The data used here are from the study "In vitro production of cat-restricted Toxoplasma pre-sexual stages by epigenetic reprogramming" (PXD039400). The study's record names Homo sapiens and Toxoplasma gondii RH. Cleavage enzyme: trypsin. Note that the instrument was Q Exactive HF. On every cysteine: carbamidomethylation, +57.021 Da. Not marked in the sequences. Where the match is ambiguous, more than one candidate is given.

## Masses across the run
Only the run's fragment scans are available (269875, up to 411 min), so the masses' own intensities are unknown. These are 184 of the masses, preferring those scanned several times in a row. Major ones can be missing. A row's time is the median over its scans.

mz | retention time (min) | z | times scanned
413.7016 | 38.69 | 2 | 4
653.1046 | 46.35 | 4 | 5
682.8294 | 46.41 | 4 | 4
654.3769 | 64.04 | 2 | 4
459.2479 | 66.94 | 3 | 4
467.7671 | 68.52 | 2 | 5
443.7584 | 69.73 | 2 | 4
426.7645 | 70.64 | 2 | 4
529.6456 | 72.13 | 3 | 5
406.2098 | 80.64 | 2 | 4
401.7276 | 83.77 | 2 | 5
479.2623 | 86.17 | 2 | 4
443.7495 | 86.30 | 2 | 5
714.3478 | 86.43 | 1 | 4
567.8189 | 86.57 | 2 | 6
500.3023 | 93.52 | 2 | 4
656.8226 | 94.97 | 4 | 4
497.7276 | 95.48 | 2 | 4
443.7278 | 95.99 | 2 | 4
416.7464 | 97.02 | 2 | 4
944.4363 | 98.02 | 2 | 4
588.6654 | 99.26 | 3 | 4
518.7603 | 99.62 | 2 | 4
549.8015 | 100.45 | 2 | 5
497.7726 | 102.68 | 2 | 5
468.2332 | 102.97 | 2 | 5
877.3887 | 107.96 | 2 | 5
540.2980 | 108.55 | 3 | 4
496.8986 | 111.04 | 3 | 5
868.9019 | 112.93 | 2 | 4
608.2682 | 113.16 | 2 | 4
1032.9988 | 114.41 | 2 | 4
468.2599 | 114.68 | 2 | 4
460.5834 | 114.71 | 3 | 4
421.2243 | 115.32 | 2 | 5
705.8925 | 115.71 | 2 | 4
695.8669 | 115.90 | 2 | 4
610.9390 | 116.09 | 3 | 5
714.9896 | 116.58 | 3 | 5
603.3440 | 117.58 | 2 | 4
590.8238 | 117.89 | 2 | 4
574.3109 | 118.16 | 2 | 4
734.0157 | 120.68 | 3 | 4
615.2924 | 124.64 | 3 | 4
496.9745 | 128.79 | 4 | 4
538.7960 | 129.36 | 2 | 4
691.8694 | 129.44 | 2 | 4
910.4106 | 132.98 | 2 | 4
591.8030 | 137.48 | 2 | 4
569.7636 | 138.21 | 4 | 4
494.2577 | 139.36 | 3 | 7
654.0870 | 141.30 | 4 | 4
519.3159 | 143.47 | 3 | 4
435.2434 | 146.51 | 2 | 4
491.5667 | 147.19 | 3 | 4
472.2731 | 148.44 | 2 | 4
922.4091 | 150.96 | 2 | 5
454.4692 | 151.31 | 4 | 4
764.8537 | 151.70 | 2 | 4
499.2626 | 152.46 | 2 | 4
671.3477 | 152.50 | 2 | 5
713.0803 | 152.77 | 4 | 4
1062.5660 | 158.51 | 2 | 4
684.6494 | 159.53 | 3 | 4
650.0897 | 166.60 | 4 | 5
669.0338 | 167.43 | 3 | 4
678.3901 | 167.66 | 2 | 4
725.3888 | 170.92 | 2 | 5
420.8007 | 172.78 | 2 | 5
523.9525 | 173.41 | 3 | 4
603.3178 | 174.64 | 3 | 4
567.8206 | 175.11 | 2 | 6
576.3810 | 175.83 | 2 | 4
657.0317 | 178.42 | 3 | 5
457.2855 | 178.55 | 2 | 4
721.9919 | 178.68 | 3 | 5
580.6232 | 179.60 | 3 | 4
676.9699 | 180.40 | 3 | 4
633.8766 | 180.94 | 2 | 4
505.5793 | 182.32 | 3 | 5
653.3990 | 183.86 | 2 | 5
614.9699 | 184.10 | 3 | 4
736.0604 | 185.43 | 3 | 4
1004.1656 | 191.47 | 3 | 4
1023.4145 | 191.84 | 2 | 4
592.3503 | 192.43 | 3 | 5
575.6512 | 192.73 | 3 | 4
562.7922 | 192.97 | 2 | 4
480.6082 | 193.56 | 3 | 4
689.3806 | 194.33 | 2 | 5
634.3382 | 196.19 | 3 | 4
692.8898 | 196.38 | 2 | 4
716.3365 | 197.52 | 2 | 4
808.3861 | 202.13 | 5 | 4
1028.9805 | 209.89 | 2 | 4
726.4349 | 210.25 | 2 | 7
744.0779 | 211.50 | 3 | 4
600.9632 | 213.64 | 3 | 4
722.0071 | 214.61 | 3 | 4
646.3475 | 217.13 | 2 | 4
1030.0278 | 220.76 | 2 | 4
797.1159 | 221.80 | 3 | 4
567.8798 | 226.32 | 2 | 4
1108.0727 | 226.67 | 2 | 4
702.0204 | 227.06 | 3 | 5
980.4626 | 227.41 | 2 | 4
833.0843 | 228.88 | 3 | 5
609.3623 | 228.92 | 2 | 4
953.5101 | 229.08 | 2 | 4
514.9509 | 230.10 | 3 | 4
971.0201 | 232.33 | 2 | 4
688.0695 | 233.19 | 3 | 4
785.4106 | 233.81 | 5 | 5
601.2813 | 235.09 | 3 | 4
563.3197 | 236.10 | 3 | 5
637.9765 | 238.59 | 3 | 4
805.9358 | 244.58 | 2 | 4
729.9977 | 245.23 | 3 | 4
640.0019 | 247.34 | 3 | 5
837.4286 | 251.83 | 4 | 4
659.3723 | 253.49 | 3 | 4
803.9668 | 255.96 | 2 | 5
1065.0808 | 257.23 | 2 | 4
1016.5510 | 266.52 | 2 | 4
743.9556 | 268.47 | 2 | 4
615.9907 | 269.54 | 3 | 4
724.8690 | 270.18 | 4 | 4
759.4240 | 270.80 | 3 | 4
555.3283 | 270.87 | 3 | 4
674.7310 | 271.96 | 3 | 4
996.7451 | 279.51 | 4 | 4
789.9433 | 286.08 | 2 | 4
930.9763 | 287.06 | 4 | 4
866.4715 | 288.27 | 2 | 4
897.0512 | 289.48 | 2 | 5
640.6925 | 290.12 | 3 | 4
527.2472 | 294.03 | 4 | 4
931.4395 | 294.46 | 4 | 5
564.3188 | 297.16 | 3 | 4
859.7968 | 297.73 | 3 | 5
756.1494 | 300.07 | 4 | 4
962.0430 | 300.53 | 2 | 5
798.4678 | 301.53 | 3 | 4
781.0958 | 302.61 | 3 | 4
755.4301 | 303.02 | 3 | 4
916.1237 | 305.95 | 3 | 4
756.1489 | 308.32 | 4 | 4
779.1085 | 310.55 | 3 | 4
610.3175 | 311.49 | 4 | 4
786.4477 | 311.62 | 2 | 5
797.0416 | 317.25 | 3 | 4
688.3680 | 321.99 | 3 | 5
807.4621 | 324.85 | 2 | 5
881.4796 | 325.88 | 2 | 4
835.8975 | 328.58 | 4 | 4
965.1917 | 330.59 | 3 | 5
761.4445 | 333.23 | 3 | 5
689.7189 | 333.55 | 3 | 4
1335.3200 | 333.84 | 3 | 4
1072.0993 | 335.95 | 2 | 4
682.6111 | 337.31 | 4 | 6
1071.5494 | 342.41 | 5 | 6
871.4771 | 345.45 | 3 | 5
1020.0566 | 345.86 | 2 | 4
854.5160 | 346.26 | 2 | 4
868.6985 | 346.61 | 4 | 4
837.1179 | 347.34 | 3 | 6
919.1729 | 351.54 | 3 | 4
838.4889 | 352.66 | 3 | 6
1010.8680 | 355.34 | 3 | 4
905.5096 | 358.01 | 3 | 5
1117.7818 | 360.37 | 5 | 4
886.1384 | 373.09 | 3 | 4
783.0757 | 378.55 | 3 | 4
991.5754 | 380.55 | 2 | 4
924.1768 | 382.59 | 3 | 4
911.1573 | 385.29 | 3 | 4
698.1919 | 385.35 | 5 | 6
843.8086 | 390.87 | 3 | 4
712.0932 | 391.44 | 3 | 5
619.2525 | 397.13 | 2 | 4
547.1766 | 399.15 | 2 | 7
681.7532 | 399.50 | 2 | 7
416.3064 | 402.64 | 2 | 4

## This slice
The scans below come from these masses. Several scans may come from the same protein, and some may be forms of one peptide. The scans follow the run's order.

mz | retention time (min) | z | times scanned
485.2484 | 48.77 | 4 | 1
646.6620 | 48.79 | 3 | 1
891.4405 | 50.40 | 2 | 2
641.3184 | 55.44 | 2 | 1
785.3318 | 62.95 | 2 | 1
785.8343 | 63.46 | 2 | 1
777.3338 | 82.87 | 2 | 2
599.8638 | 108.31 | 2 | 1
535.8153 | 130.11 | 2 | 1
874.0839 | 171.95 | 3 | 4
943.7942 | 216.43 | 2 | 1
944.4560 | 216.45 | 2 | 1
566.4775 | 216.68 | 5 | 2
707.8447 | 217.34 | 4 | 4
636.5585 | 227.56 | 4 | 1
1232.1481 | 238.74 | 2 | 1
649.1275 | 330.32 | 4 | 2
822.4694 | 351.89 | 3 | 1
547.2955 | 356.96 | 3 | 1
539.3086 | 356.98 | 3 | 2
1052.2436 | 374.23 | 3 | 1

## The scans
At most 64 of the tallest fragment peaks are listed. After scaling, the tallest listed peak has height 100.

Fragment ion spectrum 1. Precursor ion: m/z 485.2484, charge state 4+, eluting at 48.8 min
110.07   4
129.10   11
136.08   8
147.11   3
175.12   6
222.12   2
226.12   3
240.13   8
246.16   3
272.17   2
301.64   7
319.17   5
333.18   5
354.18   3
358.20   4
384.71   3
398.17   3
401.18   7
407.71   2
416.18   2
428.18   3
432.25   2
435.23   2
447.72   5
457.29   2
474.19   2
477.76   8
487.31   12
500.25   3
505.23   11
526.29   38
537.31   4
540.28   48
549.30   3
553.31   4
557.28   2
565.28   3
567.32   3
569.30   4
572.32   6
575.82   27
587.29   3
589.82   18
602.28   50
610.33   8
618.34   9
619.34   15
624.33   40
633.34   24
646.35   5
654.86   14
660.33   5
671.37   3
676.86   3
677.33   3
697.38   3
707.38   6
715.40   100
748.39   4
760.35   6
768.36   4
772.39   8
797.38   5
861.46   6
Ranking:
1. REDVSARPPAVSAPGDGEK (confidence 0.99)
Matched peaks: y1 147.11, y3 333.18, y5 505.23, y6 602.28, y6(2+) 301.64, y8 760.35, b3 401.18, b4 500.25, b7(2+) 407.71, b10(2+) 540.28, b11(2+) 589.82, b12(2+) 633.34, y1-18 129.10, b7-17 797.38, b8-17(2+) 447.72, b12-18(2+) 624.33, APG internal 226.12

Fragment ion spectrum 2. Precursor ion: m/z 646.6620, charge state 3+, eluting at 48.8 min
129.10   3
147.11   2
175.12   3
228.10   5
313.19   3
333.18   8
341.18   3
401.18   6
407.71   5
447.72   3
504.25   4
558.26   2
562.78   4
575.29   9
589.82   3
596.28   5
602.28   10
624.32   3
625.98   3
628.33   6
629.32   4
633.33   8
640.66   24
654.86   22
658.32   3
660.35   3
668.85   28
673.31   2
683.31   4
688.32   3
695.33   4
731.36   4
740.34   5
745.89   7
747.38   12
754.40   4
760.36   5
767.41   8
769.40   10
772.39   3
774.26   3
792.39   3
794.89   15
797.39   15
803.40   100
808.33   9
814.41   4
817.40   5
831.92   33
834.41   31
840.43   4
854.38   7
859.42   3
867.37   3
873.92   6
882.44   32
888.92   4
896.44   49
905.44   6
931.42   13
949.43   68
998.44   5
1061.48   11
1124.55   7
The same neutral mass as scan 1, in a different charge state and at about the same time. The peaks in common include that scan's b3, b7(2+), b11(2+), b12(2+), y1, y3 and y6.
Ranking:
1. REDVSARPPAVSAPGDGEK (confidence 0.99)
Matched peaks: y1 147.11, y3 333.18, y6 602.28, y7 673.31, y9 859.42, y12 1124.55, y12(2+) 562.78, y16(2+) 769.40, b3 401.18, b6 658.32, b7 814.41, b7(2+) 407.71, b11(2+) 589.82, b12(2+) 633.33, b13(2+) 668.85, b15(2+) 745.89, b16(2+) 803.40, b17(2+) 831.92, b18(2+) 896.44, y1-18 129.10, y18-18(2+) 882.44, b7-17 797.39, b8-17(2+) 447.72, b12-18(2+) 624.32, b13-17(2+) 660.35, b16-17(2+) 794.89, precursor-18(3+) 640.66

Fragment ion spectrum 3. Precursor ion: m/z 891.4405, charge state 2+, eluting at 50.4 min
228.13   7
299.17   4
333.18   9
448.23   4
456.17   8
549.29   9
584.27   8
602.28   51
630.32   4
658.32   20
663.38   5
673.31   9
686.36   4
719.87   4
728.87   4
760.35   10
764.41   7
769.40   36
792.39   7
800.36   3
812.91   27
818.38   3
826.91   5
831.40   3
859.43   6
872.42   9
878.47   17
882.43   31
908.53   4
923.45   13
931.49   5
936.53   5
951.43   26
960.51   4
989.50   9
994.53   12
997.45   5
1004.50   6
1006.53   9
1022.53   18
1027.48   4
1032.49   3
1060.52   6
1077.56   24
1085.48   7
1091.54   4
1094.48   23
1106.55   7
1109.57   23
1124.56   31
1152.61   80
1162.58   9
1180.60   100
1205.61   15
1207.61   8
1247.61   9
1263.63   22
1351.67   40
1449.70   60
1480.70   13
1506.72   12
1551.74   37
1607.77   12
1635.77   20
Relative to scan 2, the neutral mass is about 156.10 Da lighter. Shared peaks include that scan's y3, y6, y7, y12 and y16(2+). Moved by the same mass, divided by the ion's charge: that scan's b7 to 658.32 (b6 here), b18(2+) to 818.38 (b17(2+) here).
Ranking:
1. EDVSARPPAVSAPGDGEK (confidence 0.99)
Matched peaks: y3 333.18, y6 602.28, y7 673.31, y8 760.35, y12 1124.56, y15(2+) 719.87, y16(2+) 769.40, y17(2+) 826.91, b6 658.32, b9 923.45, b10 1022.53, b11 1109.57, b12 1180.60, b15 1449.70, b16 1506.72, b17 1635.77, b17(2+) 818.38, y6-18 584.27, y12-18 1106.55, y13-17 1263.63, b12-18 1162.58, b13-18(2+) 630.32, a10 994.53, a12 1152.61, a17 1607.77, precursor-18(2+) 882.43, PGDGE internal 456.17

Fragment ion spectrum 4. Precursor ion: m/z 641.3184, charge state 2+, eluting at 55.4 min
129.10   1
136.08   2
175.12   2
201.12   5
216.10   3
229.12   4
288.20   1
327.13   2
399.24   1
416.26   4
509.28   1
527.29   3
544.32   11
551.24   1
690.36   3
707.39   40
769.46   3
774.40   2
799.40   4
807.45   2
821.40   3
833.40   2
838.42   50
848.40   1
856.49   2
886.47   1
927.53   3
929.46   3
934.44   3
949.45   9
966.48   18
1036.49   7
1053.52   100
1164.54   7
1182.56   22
Ranking:
1. VESQMYQQLR (confidence 0.99)
Matched peaks: y1 175.12, y2 288.20, y3 416.26, y4 544.32, y5 707.39, y6 838.42, y7 966.48, y8 1053.52, y9 1182.56, b2 229.12, y3-17 399.24, y4-17 527.29, y5-17 690.36, y6-17 821.40, y7-17 949.45, y8-17 1036.49, a2 201.12, SQ internal 216.10, Y immonium 136.08

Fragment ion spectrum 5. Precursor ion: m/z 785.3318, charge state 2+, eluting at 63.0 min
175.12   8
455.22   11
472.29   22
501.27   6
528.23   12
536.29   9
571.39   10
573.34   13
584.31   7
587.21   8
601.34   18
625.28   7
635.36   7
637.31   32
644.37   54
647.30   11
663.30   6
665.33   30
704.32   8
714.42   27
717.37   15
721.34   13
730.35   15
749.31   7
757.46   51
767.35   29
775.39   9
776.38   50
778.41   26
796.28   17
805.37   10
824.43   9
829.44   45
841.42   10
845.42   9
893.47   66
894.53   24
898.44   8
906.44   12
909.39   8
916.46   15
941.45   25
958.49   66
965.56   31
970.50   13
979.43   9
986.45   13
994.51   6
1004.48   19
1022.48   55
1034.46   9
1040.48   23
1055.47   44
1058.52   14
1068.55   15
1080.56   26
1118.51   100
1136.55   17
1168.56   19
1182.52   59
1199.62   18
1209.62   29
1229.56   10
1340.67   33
Ranking:
1. GSDQCEDIEM[+15.9949]LTR (confidence 0.90)
Matched peaks: y1 175.12, y4 536.29, y5 665.33, y6 778.41, y8 1022.48, y9 1182.52, y6-64 714.42, y7-64 829.44, y8-64 958.49, y8-18 1004.48, y9-64 1118.51
Probable co-eluting peptide: QTMEDAHIATPSLR (2+, m/z 785.39): y4 472.29, y5 573.34, y6 644.37, y12 1340.67

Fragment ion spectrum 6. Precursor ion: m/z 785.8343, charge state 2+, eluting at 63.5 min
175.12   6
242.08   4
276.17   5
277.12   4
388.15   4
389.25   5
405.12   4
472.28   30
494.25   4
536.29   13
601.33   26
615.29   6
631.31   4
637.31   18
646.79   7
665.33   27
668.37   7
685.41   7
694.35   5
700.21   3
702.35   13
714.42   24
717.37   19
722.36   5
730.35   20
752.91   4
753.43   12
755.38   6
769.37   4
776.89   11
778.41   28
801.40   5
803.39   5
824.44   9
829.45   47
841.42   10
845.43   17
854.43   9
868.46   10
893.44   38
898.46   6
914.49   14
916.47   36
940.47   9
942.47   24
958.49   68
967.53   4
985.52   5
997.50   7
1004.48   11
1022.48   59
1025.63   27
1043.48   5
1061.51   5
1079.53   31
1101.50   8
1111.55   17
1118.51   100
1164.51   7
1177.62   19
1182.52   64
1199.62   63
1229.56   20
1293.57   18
Ranking:
1. GSDQCEDIEM[+15.9949]LTR via the M+1 peak (confidence 0.99)
Matched peaks: y1 175.12, y2 276.17, y3 389.25, y4 536.29, y5 665.33, y6 778.41, y7 893.44, y8 1022.48, y9 1182.52, b4 388.15, y5-64 601.33, y6-64 714.42, y7-64 829.45, y8-64 958.49, y8-18 1004.48, y9-64 1118.51, y9-18 1164.51, y10-18(2+) 646.79, b3-18 242.08

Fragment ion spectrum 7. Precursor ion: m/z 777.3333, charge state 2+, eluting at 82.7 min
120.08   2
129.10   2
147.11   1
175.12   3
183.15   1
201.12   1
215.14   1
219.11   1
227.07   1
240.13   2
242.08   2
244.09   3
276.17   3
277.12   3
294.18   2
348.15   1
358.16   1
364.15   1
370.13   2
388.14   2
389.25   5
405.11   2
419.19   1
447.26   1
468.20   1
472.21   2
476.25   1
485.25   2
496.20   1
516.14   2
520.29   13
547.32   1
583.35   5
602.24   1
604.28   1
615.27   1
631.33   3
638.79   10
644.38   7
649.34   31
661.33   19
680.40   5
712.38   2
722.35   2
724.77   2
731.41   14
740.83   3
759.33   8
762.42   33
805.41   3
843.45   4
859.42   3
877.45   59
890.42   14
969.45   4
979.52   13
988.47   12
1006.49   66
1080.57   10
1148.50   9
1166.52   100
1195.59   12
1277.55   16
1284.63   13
Against scan 5, the neutral mass is about 16.00 Da lighter. Recurring here: scan 5's y1. Moved by the same mass: that scan's y4 to 520.29, y5 to 649.34, y6 to 762.42, y8 to 1006.49, y9 to 1166.52.
Ranking:
1. GSDQCEDIEMLTR (confidence 0.99)
Matched peaks: y1 175.12, y2 276.17, y3 389.25, y4 520.29, y5 649.34, y6 762.42, y7 877.45, y8 1006.49, y9 1166.52, b4 388.14, y5-18 631.33, y10-17 1277.55, y10-18(2+) 638.79, b3-18 242.08, LT internal 215.14, DQ internal 244.09, EDI internal 358.16

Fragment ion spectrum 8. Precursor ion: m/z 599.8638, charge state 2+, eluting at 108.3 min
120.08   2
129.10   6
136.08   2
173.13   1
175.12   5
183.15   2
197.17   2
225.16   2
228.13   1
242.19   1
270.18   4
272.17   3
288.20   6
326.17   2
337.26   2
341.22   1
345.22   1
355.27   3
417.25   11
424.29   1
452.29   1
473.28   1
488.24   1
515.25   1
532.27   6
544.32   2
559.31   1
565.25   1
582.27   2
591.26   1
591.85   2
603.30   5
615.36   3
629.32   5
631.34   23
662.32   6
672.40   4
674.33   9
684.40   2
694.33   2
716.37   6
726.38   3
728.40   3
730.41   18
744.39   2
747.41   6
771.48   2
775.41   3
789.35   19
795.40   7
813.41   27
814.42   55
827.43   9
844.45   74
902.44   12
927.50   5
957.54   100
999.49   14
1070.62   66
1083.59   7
Ranking:
1. KLINVVDELR (confidence 0.99)
Matched peaks: y1 175.12, y2 288.20, y3 417.25, y4 532.27, y5 631.34, y6 730.41, y7 844.45, y8 957.54, y9 1070.62, b2 242.19, b3 355.27, y4-17 515.25, y7-17 827.43, b2-17 225.16, b3-18 337.26, b4-17 452.29, IN internal 228.13, LIN internal 341.22

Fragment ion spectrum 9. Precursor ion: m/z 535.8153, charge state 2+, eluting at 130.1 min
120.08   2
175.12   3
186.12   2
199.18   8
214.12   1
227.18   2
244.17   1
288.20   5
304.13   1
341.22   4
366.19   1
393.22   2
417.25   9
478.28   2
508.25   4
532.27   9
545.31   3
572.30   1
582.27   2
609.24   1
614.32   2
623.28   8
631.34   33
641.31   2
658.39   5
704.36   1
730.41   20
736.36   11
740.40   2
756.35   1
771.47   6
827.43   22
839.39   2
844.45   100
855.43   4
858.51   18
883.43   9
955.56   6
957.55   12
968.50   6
Against scan 8, this peptide measures about 128.10 Da lighter. Shared peaks include scan 8's y1, y2, y3, y4, y5, y6, y7 and y8. Moved by the same mass: scan 8's b3 to 227.18 (b2 here).
Ranking:
1. LINVVDELR (confidence 0.99)
Matched peaks: y1 175.12, y2 288.20, y3 417.25, y4 532.27, y5 631.34, y6 730.41, y7 844.45, y8 957.55, b2 227.18, b3 341.22, y7-17 827.43, a2 199.18, NV-28 internal 186.12, NV internal 214.12
Probable co-eluting peptide: IPSLLEIQR (2+, m/z 534.83): y4 545.31, y5 658.39, y6 771.47, y7 858.51, y8 955.56

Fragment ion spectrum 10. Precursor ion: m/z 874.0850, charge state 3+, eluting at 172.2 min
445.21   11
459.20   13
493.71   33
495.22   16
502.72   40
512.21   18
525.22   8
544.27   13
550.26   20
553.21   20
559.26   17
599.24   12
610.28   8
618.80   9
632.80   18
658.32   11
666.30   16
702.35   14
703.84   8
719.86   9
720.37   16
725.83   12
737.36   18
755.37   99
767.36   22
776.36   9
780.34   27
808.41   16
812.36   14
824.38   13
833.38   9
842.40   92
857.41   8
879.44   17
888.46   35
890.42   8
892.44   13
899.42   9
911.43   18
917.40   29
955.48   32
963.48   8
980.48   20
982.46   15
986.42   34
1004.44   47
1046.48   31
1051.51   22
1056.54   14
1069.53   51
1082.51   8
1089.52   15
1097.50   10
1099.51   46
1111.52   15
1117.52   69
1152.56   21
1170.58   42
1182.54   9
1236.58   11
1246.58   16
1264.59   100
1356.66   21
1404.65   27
Ranking: no confident match

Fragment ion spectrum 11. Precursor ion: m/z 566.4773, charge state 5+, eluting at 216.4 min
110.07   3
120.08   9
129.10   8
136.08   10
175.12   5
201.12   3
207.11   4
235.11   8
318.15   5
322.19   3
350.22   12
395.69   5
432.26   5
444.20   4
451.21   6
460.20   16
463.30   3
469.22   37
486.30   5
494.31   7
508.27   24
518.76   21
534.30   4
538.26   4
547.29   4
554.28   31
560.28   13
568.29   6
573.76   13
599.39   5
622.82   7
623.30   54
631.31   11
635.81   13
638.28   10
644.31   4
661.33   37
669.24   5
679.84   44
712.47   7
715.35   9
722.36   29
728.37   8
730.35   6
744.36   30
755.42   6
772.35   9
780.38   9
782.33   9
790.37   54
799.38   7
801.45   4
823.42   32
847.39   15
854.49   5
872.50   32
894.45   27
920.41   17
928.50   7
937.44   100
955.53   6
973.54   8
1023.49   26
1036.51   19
Ranking:
1. LVHLSEAEHDLNEAYAVFENDKER (confidence 0.99)
Matched peaks: y1 175.12, y3 432.26, y4 547.29, y5 661.33, y6 790.37, y6(2+) 395.69, y7 937.44, y7(2+) 469.22, y8 1036.51, y8(2+) 518.76, y9(2+) 554.28, y10(2+) 635.81, b3 350.22, b4 463.30, b11(2+) 622.82, b12(2+) 679.84, b13(2+) 744.36, b17(3+) 631.31, y6-18 772.35, y7-17 920.41, LS internal 201.12, AY-28 internal 207.11, AY internal 235.11, H immonium 110.07, F immonium 120.08, Y immonium 136.08

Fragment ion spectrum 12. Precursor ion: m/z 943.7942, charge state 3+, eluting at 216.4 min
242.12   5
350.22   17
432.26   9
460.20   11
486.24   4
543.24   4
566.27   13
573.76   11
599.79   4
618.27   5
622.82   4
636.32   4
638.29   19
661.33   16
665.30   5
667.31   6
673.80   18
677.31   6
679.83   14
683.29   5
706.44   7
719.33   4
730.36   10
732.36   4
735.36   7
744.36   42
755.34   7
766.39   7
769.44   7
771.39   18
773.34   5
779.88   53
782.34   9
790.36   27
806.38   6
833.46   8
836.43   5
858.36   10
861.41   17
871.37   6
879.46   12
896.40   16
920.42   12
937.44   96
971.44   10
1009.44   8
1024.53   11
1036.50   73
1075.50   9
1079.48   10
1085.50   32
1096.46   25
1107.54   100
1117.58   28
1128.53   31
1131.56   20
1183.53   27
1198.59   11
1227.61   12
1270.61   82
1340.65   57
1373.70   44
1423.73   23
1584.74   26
Ranking:
1. LVHLSEAEHDLNEAYAVFENDKER via the M+1 peak (confidence 0.99)
Matched peaks: y3 432.26, y5 661.33, y6 790.36, y7 937.44, y8 1036.50, y9 1107.54, y10 1270.61, y13 1584.74, y18(2+) 1075.50, y20(2+) 1183.53, b3 350.22, b8 879.46, b10 1131.56, b10(2+) 566.27, b11(2+) 622.82, b12(2+) 679.83, b13(2+) 744.36, b14(2+) 779.88, b15(2+) 861.41, y6-17 773.34, y7-17 920.42, b12-18 1340.65, b13-18(2+) 735.36

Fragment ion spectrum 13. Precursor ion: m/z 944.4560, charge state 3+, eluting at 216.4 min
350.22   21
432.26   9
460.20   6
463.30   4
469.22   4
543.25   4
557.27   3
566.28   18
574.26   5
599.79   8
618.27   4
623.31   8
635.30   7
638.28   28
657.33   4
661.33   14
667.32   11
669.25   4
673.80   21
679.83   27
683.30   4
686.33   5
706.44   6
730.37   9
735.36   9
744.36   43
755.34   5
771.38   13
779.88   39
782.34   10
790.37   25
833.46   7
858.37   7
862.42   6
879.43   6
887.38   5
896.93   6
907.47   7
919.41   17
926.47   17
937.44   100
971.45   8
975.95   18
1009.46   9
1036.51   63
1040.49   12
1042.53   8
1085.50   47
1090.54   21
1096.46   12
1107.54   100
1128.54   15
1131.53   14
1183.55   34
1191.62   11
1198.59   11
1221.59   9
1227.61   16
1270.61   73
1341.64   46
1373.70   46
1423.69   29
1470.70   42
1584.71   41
Ranking:
1. LVHLSEAEHDLNEAYAVFENDKER via the M+3 peak (confidence 0.99)
Matched peaks: y3 432.26, y5 661.33, y6 790.37, y7 937.44, y7(2+) 469.22, y8 1036.51, y9 1107.54, y10 1270.61, y11 1341.64, y12 1470.70, y13 1584.71, y20(2+) 1183.55, b3 350.22, b4 463.30, b10 1131.53, b10(2+) 566.28, b12(2+) 679.83, b13(2+) 744.36, b14(2+) 779.88, b16(2+) 896.93, b10-18(2+) 557.27, b13-18(2+) 735.36, b14-17(2+) 771.38

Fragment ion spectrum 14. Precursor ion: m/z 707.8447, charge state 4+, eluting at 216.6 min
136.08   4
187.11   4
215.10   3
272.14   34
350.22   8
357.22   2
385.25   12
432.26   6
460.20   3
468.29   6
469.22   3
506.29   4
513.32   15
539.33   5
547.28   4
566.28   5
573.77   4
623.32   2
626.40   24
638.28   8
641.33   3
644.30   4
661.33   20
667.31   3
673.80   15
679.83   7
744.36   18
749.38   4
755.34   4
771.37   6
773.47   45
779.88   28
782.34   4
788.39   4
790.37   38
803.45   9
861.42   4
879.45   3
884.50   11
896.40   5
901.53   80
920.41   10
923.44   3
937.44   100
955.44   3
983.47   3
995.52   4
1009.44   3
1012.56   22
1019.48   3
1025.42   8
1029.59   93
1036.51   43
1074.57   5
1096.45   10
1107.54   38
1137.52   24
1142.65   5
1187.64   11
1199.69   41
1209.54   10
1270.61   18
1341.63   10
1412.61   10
The same neutral mass as scan 11, in a different charge state and at about the same time. The peaks in common include scan 11's b13(2+), y3, y4, y5, y6, y7, y7(2+) and y8.
Ranking:
1. LVHLSEAEHDLNEAYAVFENDKER (confidence 0.99)
Matched peaks: y3 432.26, y4 547.28, y5 661.33, y6 790.37, y7 937.44, y7(2+) 469.22, y8 1036.51, y9 1107.54, y10 1270.61, b3 350.22, b8 879.45, b10(2+) 566.28, b12(2+) 679.83, b13(2+) 744.36, b14(2+) 779.88, b15(2+) 861.42, y5-17 644.30, y7-17 920.41, y8-17 1019.48, b14-17(2+) 771.37, Y immonium 136.08
Probable co-eluting peptide: DVGLQQFIQLPR (2+, m/z 707.40): b2 215.10, y4 513.32, y5 626.40, b6 641.33, y6 773.47, b7 788.39, y7 901.53, y8 1029.59, y10 1199.69

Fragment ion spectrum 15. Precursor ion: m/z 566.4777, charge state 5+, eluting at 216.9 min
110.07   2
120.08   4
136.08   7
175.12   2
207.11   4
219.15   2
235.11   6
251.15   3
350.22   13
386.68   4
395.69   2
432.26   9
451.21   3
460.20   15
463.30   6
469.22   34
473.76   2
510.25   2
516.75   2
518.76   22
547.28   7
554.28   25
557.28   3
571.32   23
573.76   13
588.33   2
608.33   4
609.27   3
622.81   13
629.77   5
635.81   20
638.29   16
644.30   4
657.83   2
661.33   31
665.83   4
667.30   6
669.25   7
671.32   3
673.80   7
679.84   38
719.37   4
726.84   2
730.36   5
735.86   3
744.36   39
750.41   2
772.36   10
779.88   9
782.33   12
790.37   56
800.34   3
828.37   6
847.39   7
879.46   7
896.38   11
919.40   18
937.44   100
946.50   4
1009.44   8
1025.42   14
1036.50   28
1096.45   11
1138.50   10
Same precursor as scan 11. Shared peaks include scan 11's y6, y6(2+), y7, y7(2+), y8, y8(2+), y9(2+) and y10(2+).
Ranking:
1. LVHLSEAEHDLNEAYAVFENDKER (confidence 0.99)
Matched peaks: y1 175.12, y3 432.26, y5 661.33, y6 790.37, y6(2+) 395.69, y7 937.44, y7(2+) 469.22, y8 1036.50, y8(2+) 518.76, y9(2+) 554.28, y10(2+) 635.81, y11(2+) 671.32, y12(2+) 735.86, b3 350.22, b4 463.30, b7 750.41, b8 879.46, b11(2+) 622.81, b12(2+) 679.84, b13(2+) 744.36, b14(2+) 779.88, y5-17 644.30, y6-18 772.36, y6-18(2+) 386.68, y12-18(2+) 726.84, AY-28 internal 207.11, AY internal 235.11, HL internal 251.15, H immonium 110.07, F immonium 120.08, Y immonium 136.08

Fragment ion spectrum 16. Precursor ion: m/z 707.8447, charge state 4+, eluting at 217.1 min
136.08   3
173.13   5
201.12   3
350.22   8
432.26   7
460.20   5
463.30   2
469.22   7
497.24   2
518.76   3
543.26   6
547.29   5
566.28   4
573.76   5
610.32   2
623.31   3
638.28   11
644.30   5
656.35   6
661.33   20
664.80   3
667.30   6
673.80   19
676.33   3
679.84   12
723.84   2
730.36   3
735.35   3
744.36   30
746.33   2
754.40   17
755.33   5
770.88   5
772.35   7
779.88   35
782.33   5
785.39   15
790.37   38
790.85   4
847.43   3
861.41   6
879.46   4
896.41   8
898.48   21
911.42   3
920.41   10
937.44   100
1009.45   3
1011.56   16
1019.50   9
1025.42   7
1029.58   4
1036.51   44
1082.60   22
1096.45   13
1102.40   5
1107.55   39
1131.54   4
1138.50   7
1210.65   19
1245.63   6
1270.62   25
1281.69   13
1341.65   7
Same precursor as scan 14. The peaks in common include that scan's y4, y5, y6, y7, y7(2+), y8, y9 and y10.
Ranking:
1. LVHLSEAEHDLNEAYAVFENDKER (confidence 0.99)
Matched peaks: y3 432.26, y4 547.29, y5 661.33, y6 790.37, y7 937.44, y7(2+) 469.22, y8 1036.51, y8(2+) 518.76, y9 1107.55, y10 1270.62, y11 1341.65, b3 350.22, b4 463.30, b8 879.46, b10 1131.54, b10(2+) 566.28, b12(2+) 679.84, b13(2+) 744.36, b14(2+) 779.88, b15(2+) 861.41, y5-17 644.30, y7-17 920.41, b13-18(2+) 735.35, b14-18(2+) 770.88, LS-28 internal 173.13, LS internal 201.12, Y immonium 136.08

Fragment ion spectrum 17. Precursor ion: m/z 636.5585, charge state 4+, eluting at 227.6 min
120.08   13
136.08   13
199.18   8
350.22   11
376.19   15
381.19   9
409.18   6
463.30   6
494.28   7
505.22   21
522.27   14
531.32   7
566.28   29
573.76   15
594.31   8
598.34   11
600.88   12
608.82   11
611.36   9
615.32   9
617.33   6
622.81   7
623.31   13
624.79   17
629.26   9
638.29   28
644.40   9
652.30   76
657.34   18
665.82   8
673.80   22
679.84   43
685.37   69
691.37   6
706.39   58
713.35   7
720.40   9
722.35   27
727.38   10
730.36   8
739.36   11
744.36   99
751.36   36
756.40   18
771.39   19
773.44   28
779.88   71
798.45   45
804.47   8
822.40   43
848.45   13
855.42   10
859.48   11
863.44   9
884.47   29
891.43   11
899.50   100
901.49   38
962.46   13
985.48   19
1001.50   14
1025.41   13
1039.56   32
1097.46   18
Against scan 14, this peptide measures about 285.14 Da lighter. Recurring here: scan 14's b3, b10(2+), b12(2+), b13(2+) and b14(2+). Shifted by that mass: that scan's y5 to 376.19 (y3 here), y6 to 505.22 (y4 here), y7 to 652.30 (y5 here), y8 to 751.36 (y6 here), y9 to 822.40 (y7 here).
Ranking:
1. LVHLSEAEHDLNEAYAVFENDK (confidence 0.99)
Matched peaks: y3 376.19, y4 505.22, y5 652.30, y6 751.36, y7 822.40, y8 985.48, b3 350.22, b4 463.30, b10(2+) 566.28, b11(2+) 622.81, b12(2+) 679.84, b13(2+) 744.36, b14(2+) 779.88, F immonium 120.08, Y immonium 136.08
Probable co-eluting peptide: GHVDILAPTVQELAALEK (3+, m/z 635.36): b4 409.18, b5 522.27, y6 644.40, b7 706.39, y7 773.44

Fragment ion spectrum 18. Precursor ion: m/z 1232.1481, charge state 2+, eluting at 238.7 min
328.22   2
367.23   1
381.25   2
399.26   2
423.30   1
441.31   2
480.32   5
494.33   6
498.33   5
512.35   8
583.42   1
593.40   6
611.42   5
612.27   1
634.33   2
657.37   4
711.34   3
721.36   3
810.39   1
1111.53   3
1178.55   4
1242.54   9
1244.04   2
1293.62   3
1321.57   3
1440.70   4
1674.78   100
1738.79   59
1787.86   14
Ranking:
1. TIILAVIPANVDMSTSDALQM[+15.9949]SR via the M+1 peak (confidence 0.50)
2. TIILAVIPANVDM[+15.9949]STSDALQMSR via the M+1 peak (confidence 0.40)
Matched peaks under the best match: y6 721.36, y11 1242.54, y16 1738.79, b3 328.22, b4 441.31, b5 512.35, b6 611.42, y6-64 657.37, y11-64 1178.55, y16-64 1674.78, y17-64 1787.86, b4-18 423.30, b5-18 494.33, b6-18 593.40, a6 583.42, AVIP internal 381.25

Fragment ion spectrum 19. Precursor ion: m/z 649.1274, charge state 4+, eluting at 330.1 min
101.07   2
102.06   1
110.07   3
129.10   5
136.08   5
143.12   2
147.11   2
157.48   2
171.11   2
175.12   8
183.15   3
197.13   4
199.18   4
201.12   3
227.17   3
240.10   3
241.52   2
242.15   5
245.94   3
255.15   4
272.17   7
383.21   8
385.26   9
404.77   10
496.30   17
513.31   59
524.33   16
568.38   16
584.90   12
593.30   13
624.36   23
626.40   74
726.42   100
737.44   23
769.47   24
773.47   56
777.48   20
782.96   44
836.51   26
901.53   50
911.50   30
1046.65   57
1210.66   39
Ranking:
1. KLINVVDELRDVGLQQFIQLPR (confidence 0.99)
Matched peaks: y1 175.12, y2 272.17, y3 385.26, y4 513.31, y5 626.40, y6 773.47, y7 901.53, b5 568.38, b13(2+) 726.42, b14(2+) 782.96, y2-17 255.15, GL-28 internal 143.12, GL internal 171.11, LI-28 internal 199.18, LI internal 227.17, LQ internal 242.15, Q immonium 101.07, E immonium 102.06

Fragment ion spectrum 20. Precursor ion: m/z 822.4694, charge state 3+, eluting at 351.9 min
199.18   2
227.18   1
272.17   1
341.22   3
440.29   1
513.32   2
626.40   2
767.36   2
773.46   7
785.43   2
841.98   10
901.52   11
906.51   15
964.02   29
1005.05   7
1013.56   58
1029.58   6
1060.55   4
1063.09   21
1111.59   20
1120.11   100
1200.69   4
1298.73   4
Against scan 19, this peptide measures about 128.09 Da lighter. Shared peaks include that scan's y2, y4, y5, y6 and y7. Shifted by that mass: scan 19's b5 to 440.29 (b4 here).
Ranking:
1. LINVVDELRDVGLQQFIQLPR (confidence 0.99)
Matched peaks: y2 272.17, y4 513.32, y5 626.40, y6 773.46, y7 901.52, y8 1029.58, y14(2+) 841.98, y15(2+) 906.51, y16(2+) 964.02, y17(2+) 1013.56, y18(2+) 1063.09, y19(2+) 1120.11, b2 227.18, b3 341.22, b4 440.29, y17-17(2+) 1005.05, y19-17(2+) 1111.59, a2 199.18

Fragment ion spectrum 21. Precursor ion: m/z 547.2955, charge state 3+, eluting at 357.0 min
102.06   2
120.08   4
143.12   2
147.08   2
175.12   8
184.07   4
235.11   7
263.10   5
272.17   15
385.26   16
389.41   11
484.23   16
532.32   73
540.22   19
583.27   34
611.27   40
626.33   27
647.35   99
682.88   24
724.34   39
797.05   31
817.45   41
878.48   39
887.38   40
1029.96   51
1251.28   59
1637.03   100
Ranking:
1. SSVLEAIVGLDFLPR + an aluminium ion in place of three protons (+23.958 Da) (site open) (confidence 0.90)
Matched peaks: y1 175.12, y2 272.17, y3 385.26, y4 532.32, y5 647.35, y7 817.45, b5 540.22, b6 611.27, b7 724.34, a2 147.08, a6 583.27, F immonium 120.08

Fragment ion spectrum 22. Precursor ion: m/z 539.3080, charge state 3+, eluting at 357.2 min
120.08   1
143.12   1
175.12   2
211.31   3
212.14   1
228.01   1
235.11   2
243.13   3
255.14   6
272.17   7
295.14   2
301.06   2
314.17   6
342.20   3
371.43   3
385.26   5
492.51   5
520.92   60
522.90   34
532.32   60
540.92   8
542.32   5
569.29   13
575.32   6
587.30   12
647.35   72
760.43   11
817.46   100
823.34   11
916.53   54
Relative to scan 21, the neutral mass is about 23.96 Da lighter. The peaks in common include scan 21's y1, y2, y3, y4, y5 and y7. Shifted by that mass: that scan's b6 to 587.30.
Ranking:
1. SSVLEAIVGLDFLPR (confidence 0.99)
Matched peaks: y1 175.12, y2 272.17, y3 385.26, y4 532.32, y5 647.35, y6 760.43, y7 817.46, y8 916.53, b6 587.30, y2-17 255.14, y10-17(2+) 542.32, b6-18 569.29, LE internal 243.13, LEA internal 314.17, VLE internal 342.20, F immonium 120.08

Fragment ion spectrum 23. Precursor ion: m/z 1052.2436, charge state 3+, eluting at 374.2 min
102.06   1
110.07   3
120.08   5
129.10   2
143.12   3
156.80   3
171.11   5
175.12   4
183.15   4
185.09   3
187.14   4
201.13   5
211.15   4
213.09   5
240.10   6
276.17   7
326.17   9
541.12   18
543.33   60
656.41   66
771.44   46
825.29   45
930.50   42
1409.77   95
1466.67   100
Ranking:
1. GIIDSPIVLTIYATQCPDLSLIDLPGITR (confidence 0.60)
2. something unlisted (confidence 0.40)
Matched peaks: y1 175.12, y2 276.17, y5 543.33, y6 656.41, y7 771.44, b2 171.11, a2 143.12, PDL internal 326.17

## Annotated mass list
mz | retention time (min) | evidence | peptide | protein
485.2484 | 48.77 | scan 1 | REDVSARPPAVSAPGDGEK | Dynamin-like protein, putative (B9Q341)
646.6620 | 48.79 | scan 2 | REDVSARPPAVSAPGDGEK | Dynamin-like protein, putative (B9Q341)
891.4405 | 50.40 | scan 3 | EDVSARPPAVSAPGDGEK | Dynamin-like protein, putative (B9Q341)
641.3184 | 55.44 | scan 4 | VESQMYQQLR | Dynamin-like protein, putative (B9Q341)
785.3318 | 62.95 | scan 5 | GSDQCEDIEM[+15.9949]LTR | Dynamin-like protein, putative (B9Q341)
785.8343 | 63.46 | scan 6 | GSDQCEDIEM[+15.9949]LTR via the M+1 peak | Dynamin-like protein, putative (B9Q341)
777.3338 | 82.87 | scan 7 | GSDQCEDIEMLTR | Dynamin-like protein, putative (B9Q341)
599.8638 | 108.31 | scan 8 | KLINVVDELR | Dynamin-like protein, putative (B9Q341)
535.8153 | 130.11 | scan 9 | LINVVDELR | Dynamin-like protein, putative (B9Q341)
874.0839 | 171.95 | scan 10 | unknown | -
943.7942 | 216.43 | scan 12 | LVHLSEAEHDLNEAYAVFENDKER via the M+1 peak | Dynamin-like protein, putative (B9Q341)
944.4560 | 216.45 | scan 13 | LVHLSEAEHDLNEAYAVFENDKER via the M+3 peak | Dynamin-like protein, putative (B9Q341)
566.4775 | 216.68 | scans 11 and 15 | LVHLSEAEHDLNEAYAVFENDKER | Dynamin-like protein, putative (B9Q341)
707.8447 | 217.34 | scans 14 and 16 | LVHLSEAEHDLNEAYAVFENDKER | Dynamin-like protein, putative (B9Q341)
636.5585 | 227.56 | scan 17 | LVHLSEAEHDLNEAYAVFENDK | Dynamin-like protein, putative (B9Q341)
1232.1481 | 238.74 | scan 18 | TIILAVIPANVDMSTSDALQM[+15.9949]SR via the M+1 peak (site uncertain) | Dynamin-like protein, putative (B9Q341)
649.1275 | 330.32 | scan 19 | KLINVVDELRDVGLQQFIQLPR | Dynamin-like protein, putative (B9Q341)
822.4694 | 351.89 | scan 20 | LINVVDELRDVGLQQFIQLPR | Dynamin-like protein, putative (B9Q341)
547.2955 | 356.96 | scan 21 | SSVLEAIVGLDFLPR, carrying an aluminium ion in place of three protons (+23.958 Da) at an undetermined site | Dynamin-like protein, putative (B9Q341)
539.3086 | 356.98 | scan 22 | SSVLEAIVGLDFLPR | Dynamin-like protein, putative (B9Q341)
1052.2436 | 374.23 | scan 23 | GIIDSPIVLTIYATQCPDLSLIDLPGITR (uncertain) | Dynamin-like protein, putative (B9Q341), if the peptide is right

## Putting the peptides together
- Scans 1, 2, 3, 4, 5, 6, 7, 8, 9, 11, 12, 13, 14, 15, 16, 17, 18, 19, 20, 21 and 22: 12 peptides of Dynamin-like protein, putative (BN1205_058930, B9Q341, Toxoplasma gondii). These scans cover residues 5-23, 31-62, 74-88, 102-125, 183-195 and 207-229 of its 860 residues. Scan 23 may belong here too.